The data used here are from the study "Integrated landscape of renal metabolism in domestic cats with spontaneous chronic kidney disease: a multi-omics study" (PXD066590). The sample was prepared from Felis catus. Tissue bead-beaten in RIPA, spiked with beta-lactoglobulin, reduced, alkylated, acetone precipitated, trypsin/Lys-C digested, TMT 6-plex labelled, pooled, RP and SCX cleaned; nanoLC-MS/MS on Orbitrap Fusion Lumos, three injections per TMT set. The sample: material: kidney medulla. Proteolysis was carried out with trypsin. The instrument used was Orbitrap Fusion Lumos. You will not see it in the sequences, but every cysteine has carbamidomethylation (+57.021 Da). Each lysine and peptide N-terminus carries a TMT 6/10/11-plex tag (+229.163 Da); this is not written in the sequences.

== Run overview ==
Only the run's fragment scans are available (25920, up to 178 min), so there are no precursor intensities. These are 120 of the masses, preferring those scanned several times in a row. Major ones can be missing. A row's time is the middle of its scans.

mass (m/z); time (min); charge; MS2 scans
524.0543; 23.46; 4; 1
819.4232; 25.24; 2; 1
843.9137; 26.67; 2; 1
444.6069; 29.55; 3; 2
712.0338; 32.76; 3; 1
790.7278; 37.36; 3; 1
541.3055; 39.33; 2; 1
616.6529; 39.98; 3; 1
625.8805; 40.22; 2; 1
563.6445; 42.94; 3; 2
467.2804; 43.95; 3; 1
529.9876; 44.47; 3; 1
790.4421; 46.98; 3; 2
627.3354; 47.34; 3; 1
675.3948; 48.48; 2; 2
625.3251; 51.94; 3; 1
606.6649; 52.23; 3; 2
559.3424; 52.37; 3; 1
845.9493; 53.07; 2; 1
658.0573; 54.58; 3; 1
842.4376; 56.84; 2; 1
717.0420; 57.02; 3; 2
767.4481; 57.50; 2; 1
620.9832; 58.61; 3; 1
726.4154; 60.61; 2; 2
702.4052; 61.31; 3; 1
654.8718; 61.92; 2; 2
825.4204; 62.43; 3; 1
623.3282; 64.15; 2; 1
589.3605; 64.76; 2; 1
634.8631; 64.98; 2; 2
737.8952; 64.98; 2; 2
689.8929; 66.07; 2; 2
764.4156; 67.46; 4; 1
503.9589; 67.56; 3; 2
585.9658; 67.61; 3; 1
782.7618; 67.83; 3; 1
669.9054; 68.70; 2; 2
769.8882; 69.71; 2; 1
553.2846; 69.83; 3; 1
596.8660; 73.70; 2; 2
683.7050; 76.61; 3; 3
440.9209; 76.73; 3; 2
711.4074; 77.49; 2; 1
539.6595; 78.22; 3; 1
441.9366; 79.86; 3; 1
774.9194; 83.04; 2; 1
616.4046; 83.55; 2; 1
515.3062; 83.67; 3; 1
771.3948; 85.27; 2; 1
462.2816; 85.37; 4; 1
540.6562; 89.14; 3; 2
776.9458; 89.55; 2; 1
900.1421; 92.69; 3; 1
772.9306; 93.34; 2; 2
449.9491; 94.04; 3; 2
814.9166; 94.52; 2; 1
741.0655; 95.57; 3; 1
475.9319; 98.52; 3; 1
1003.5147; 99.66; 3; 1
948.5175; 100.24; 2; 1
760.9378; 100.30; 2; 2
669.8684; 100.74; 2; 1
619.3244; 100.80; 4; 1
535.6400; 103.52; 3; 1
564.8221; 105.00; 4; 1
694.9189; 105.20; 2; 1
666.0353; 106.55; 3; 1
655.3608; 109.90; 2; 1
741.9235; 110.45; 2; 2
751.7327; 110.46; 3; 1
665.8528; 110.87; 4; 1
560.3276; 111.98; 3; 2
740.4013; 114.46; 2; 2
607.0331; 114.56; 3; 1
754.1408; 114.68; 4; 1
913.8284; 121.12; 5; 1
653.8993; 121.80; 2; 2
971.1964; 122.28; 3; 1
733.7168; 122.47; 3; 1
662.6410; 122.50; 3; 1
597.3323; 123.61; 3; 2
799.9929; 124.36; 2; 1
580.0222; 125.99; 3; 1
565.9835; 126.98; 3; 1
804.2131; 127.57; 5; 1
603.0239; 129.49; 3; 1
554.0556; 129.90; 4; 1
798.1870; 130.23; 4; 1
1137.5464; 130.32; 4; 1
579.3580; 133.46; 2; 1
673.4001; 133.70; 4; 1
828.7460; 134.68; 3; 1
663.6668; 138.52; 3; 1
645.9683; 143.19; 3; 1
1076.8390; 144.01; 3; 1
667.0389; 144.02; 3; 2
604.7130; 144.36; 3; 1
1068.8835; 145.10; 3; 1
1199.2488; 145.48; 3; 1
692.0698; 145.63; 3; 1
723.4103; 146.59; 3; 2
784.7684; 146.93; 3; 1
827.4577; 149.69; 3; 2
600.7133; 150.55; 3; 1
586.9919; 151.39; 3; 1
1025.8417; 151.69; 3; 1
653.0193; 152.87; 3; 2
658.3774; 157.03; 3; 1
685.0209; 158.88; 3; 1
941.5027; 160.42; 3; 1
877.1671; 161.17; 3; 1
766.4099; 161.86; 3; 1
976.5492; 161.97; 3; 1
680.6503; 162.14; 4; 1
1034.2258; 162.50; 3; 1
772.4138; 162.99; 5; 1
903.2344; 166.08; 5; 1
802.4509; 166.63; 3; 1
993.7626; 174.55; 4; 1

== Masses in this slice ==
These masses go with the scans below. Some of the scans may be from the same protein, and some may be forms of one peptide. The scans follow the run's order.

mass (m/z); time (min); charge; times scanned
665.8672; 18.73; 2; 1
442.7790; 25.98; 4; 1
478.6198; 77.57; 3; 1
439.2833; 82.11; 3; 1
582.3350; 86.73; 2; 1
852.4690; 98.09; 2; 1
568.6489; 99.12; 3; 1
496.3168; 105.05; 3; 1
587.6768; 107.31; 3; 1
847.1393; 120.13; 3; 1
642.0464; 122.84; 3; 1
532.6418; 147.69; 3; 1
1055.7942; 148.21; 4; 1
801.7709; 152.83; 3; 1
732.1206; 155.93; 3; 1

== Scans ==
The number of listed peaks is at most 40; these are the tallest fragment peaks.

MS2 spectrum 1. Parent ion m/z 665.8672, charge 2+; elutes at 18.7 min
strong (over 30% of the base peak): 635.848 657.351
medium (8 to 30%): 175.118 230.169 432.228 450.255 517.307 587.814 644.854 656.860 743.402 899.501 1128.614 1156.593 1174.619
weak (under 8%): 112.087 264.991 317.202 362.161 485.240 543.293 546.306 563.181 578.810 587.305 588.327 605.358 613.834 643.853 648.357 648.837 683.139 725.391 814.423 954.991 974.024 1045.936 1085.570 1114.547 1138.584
Marked peaks:
  112.087 imm(R-NH3)
  175.118 y1
  230.169 cleaved tag
  317.202 b1
  432.228 b2
  450.255 y8(2+)
  517.307 y5
  543.293 b8(2+)
  578.810 b9(2+)
  588.327 b3
  656.860 precursor-H2O(2+)
  657.351 precursor-NH3(2+)
  725.391 y7-H2O
  743.402 y7
  814.423 b5
  899.501 y8
  1085.570 b8
Match: SDRPELTGAR, almost certain, 99%
Protein: Electron transfer flavoprotein subunit alpha, mitochondrial (ETFA, A0ABI7Y222)

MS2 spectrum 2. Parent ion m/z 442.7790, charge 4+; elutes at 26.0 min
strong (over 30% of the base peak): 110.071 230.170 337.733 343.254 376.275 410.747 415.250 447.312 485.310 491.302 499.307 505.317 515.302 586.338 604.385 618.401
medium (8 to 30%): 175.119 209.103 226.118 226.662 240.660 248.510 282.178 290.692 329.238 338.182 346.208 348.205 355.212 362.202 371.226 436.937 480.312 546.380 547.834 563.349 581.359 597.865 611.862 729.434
Marked peaks:
  230.170 cleaved tag
  337.733 b2(2+)
  376.275 y1
  447.312 y2
  499.307 b5(2+)
  546.380 y3
  547.834 b6(2+)
  611.862 b7(2+)
Match: KSPPEPQVAK, almost certain, 99%
Protein: NADH-cytochrome b5 reductase (CYB5R1, A0ABI7XJ57)

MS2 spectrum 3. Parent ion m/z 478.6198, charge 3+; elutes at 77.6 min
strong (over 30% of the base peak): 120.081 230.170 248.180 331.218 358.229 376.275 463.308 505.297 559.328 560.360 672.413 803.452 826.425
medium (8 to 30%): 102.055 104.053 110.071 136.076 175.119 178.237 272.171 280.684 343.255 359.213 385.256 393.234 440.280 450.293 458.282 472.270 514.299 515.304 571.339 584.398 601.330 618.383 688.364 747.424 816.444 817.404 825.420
Marked peaks:
  102.055 imm(E)
  104.053 imm(M)
  230.170 cleaved tag
  272.171 y3-NH3(2+)
  280.684 y3(2+)
  376.275 y1
  458.282 b2
  463.308 y2
  559.328 b3
  560.360 y3
  672.413 b4
  803.452 b5
Match: VETLMAPSK, almost certain, 99%
Protein: Ribosome receptor lysine/proline rich domain-containing protein (KTN1, A0ABI7YP03)

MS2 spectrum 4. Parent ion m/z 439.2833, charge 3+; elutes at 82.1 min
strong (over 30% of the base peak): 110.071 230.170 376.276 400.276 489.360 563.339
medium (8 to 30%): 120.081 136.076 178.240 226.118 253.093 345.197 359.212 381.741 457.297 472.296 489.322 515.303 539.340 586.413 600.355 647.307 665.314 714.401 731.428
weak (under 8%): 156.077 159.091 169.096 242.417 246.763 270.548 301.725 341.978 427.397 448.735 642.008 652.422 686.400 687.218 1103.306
Marked peaks:
  230.170 cleaved tag
  301.725 y3(2+)
  359.212 b1
  376.276 y1
  472.296 b2
  489.360 y2
  600.355 b3
  686.400 a4
  714.401 b4
Match: EIQNLIK, about even, 50%; alternatively ELQNLLK, about even, 50%
Leucine and isoleucine cannot be told apart here.
Protein: Ribosome receptor lysine/proline rich domain-containing protein (KTN1, A0ABI7YP03)

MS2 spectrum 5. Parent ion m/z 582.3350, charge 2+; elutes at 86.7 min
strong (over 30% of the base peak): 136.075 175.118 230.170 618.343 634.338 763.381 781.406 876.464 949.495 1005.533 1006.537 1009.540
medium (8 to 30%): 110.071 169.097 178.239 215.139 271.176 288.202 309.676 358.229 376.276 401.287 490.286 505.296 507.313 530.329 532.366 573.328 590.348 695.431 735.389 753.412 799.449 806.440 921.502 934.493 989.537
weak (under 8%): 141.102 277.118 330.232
Marked peaks:
  175.118 y1
  230.170 cleaved tag
  271.176 y2-NH3
  288.202 y2
  330.232 a1
  358.229 b1
  401.287 y3
  505.296 b2
  530.329 y4
  573.328 precursor-H2O(2+)
  634.338 b3
  735.389 a4
  763.381 b4
  806.440 y6
  876.464 b5
Match: QFEELLR, almost certain, 99%
Protein: Thioredoxin domain-containing protein (GLRX3, A0ABI7X5S0)

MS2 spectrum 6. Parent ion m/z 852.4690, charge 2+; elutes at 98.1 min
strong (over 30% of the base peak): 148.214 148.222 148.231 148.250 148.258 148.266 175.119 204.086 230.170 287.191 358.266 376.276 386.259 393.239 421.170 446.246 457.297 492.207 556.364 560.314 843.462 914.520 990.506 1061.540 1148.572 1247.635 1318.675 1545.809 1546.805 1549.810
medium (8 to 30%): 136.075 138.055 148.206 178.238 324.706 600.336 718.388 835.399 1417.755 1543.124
Marked peaks:
  175.119 y1
  230.170 cleaved tag
  287.191 b1
  358.266 a2
  386.259 b2
  457.297 b3
  556.364 b4
  843.462 precursor-H2O(2+)
  914.520 b8
  990.506 y9
  1061.540 y10
  1148.572 y11
  1247.635 y12
  1318.675 y13
  1417.755 y14
Match: GVAVSAAECTALGLR, almost certain, 99%
Protein: MOSC domain-containing protein (MTARC2, A0ABI7W3A5)

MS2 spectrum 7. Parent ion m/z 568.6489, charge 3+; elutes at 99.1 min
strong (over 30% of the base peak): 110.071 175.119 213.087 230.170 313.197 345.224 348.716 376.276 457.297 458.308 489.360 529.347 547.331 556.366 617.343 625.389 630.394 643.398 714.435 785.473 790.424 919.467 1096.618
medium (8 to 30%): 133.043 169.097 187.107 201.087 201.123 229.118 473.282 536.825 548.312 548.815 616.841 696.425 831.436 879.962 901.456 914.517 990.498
The same neutral mass as scan 6, in a different charge state. The peaks in common include scan 6's b3, b4, b8, y1 and y9.
Marked peaks:
  133.043 imm(C(cam))
  169.097 internal VS-H2O
  175.119 y1
  187.107 internal VS
  201.087 internal AE
  230.170 cleaved tag
  345.224 y3
  457.297 b3
  458.308 y4
  529.347 y5
  556.366 b4
  625.389 b5-H2O
  630.394 y6
  643.398 b5
  696.425 b6-H2O
  714.435 b6
  785.473 b7
  790.424 y7
  901.456 y8-H2O
  914.517 b8
  919.467 y8
  990.498 y9
Match: GVAVSAAECTALGLR, almost certain, 99%
Protein: MOSC domain-containing protein (MTARC2, A0ABI7W3A5)

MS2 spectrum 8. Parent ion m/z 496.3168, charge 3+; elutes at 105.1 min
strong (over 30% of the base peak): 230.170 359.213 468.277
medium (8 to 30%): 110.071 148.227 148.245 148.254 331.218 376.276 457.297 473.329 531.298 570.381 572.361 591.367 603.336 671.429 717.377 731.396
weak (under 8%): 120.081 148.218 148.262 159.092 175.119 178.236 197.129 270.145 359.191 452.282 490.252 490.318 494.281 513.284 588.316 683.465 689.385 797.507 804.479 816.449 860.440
Marked peaks:
  230.170 cleaved tag
  376.276 y1
  457.297 b2
  490.318 y2
  570.381 b3
  591.367 y3
  683.465 b4
  797.507 b5
  804.479 y5
Match: INIINVTNK, almost certain, 99%
Protein: Eukaryotic translation initiation factor 2A (EIF2A, A0ABI7WQC4)

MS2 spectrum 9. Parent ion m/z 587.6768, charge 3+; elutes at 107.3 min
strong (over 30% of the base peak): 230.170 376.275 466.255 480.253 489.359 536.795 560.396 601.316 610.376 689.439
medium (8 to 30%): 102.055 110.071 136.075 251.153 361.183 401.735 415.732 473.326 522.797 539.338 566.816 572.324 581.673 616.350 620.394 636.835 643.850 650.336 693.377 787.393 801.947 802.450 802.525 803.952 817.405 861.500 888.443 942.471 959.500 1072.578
Marked peaks:
  102.055 imm(E)
  230.170 cleaved tag
  251.153 b2(2+)
  376.275 y1
  415.732 b5(2+)
  480.253 b6(2+)
  489.359 y2
  536.795 b7(2+)
  560.396 y3
  581.673 precursor-H2O(3+)
  601.316 b8(2+)
  636.835 b9(2+)
  689.439 y4
  693.377 b10(2+)
  802.525 y5
  942.471 b6-NH3
  959.500 b6
  1072.578 b7
Match: RDLSEELEALK, almost certain, 99%
Protein: Myosin heavy chain 10 (MYH10, A0ABI7Z1Y0)

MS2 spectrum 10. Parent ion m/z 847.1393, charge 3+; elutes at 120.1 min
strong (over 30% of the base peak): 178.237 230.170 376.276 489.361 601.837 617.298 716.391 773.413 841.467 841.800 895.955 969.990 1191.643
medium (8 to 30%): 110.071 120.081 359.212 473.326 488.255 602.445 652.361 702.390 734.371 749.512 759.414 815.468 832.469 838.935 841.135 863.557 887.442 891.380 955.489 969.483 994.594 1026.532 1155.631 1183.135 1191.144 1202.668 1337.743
Marked peaks:
  120.081 imm(F)
  230.170 cleaved tag
  359.212 b1
  376.276 y1
  488.255 b2
  489.361 y2
  601.837 b6(2+)
  602.445 y3
  617.298 b3
  652.361 b7(2+)
  716.391 b8(2+)
  749.512 y4
  773.413 b9(2+)
  838.935 b10(2+)
  841.135 precursor-H2O(3+)
  841.467 precursor-NH3(3+)
  841.800 precursor-NH3(3+) isotope
  863.557 y5
  887.442 b11-NH3(2+)
  895.955 b11(2+)
  969.483 b12(2+)
  969.990 b12(2+) isotope
  994.594 y6
  1202.668 b6
  1337.743 y9
Match: EEELKDTQNMNFLLK, almost certain, 99%
Protein: Ribosome receptor lysine/proline rich domain-containing protein (KTN1, A0ABI7YP03)

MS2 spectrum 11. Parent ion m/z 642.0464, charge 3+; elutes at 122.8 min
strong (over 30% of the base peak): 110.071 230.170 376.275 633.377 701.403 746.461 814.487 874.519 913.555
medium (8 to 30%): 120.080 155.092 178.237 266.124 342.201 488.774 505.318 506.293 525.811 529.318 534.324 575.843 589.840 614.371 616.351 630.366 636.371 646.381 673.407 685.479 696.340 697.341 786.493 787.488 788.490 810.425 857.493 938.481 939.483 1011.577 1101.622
Marked peaks:
  110.071 imm(H)
  230.170 cleaved tag
  266.124 internal HQ
  376.275 y1
  505.318 y2
  506.293 y6(2+)
  525.811 b8(2+)
  529.318 b3
  589.840 b9(2+)
  616.351 y3-NH3
  630.366 b4
  633.377 y3
  636.371 precursor-NH3(3+)
  646.381 b10(2+)
  673.407 a5
  701.403 b5
  746.461 y4
  786.493 a6
  814.487 b6
  857.493 y5-NH3
  874.519 y5
  913.555 b7
  1011.577 y6
Match: GELTALVHQLQEK, almost certain, 99%
Protein: Ribosome receptor lysine/proline rich domain-containing protein (KTN1, A0ABI7YP03)

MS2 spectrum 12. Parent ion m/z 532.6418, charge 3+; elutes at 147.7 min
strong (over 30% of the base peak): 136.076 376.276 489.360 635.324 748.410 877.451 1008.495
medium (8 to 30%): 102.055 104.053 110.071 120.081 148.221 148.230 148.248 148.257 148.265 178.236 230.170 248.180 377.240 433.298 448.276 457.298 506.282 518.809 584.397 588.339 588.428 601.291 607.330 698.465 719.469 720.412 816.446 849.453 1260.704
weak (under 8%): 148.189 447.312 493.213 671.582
Marked peaks:
  102.055 imm(E)
  104.053 imm(M)
  120.081 imm(F)
  230.170 cleaved tag
  376.276 y1
  377.240 b1
  489.360 y2
  506.282 b2
  588.428 y3
  607.330 a3
  635.324 b3
  719.469 y4
  720.412 a4
  748.410 b4
  849.453 a5
  877.451 b5
  1008.495 b6
Match: FEELEMVLK, almost certain, 99%
Protein: Ribosome receptor lysine/proline rich domain-containing protein (KTN1, A0ABI7YP03)

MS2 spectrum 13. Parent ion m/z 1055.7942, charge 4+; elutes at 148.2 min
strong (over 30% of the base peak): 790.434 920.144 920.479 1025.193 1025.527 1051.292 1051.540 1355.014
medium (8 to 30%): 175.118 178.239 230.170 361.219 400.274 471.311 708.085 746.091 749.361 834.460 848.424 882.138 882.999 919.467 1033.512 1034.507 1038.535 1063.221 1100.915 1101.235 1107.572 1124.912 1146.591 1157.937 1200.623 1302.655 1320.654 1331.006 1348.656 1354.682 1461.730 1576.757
Marked peaks: nothing assigned
Match: no peptide assigned

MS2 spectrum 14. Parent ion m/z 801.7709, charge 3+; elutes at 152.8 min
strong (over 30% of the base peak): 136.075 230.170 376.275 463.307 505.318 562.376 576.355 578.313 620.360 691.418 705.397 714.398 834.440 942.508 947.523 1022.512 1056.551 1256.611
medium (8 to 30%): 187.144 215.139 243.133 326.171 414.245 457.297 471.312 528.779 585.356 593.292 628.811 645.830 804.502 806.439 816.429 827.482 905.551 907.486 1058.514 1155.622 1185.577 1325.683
Marked peaks:
  187.144 internal TL-CO
  215.139 internal TL
  230.170 cleaved tag
  243.133 internal EL
  376.275 y1
  471.312 b2
  505.318 y2
  576.355 y3
  585.356 b3
  705.397 y4
  714.398 b4
  816.429 y5-H2O
  827.482 b5
  834.440 y5
  942.508 b6
  947.523 y6
  1022.512 y16-NH3(2+)
  1056.551 b7
  1155.622 b8
  1325.683 b10-H2O
Match: LQNELDNVSTLLEEAEK, almost certain, 99%
Protein: Myosin heavy chain 10 (MYH10, A0ABI7Z1Y0)

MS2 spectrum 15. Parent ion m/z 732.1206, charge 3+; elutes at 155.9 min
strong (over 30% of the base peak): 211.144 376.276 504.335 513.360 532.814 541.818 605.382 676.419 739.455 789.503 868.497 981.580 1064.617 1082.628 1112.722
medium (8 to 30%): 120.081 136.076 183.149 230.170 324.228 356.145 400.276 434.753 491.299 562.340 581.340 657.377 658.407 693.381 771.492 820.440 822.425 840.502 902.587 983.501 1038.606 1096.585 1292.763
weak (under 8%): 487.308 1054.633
Marked peaks:
  183.149 internal LP-CO
  211.144 internal LP
  230.170 cleaved tag
  324.228 internal LLP
  356.145 internal PEE
  376.276 y1
  400.276 b2
  487.308 y2-NH3
  504.335 y2
  513.360 b3
  605.382 y3
  658.407 y4-H2O
  676.419 y4
  739.455 b5
  771.492 y5-H2O
  789.503 y5
  840.502 a6
  868.497 b6
  902.587 y6
  981.580 b7
  1054.633 a8
  1064.617 b8-H2O
  1082.628 b8
  1112.722 y8
  1292.763 b10
Match: GLLPEELTPLILATQK, almost certain, 99%
Protein: Electron transfer flavoprotein subunit alpha, mitochondrial (ETFA, A0ABI7Y222)

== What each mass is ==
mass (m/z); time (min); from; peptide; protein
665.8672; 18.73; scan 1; SDRPELTGAR; ETFA
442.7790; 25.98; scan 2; KSPPEPQVAK; CYB5R1
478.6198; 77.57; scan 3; VETLMAPSK; KTN1
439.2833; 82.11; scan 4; EIQNLIK (I or L uncertain); KTN1
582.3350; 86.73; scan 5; QFEELLR; GLRX3
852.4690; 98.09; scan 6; GVAVSAAECTALGLR; MTARC2
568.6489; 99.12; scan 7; GVAVSAAECTALGLR; MTARC2
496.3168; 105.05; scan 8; INIINVTNK; EIF2A
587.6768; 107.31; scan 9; RDLSEELEALK; MYH10
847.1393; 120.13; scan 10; EEELKDTQNMNFLLK; KTN1
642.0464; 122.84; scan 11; GELTALVHQLQEK; KTN1
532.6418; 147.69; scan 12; FEELEMVLK; KTN1
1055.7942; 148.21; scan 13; no label; -
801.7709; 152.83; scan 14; LQNELDNVSTLLEEAEK; MYH10
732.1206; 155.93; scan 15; GLLPEELTPLILATQK; ETFA

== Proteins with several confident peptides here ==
- Scans 1 and 15: 2 peptides of Electron transfer flavoprotein subunit alpha, mitochondrial (ETFA, A0ABI7Y222). These scans cover residues 171-186 and 292-301 of its 418 residues.
- Scans 3, 4, 10, 11 and 12: 5 peptides of Ribosome receptor lysine/proline rich domain-containing protein (KTN1, A0ABI7YP03). These scans cover residues 181-189, 325-337, 634-648, 841-847 and 905-913 of its 1330 residues.
- Scans 9 and 14: 2 peptides of Myosin heavy chain 10 (MYH10, A0ABI7Z1Y0). These scans cover residues 1163-1173 and 1306-1322 of its 2026 residues.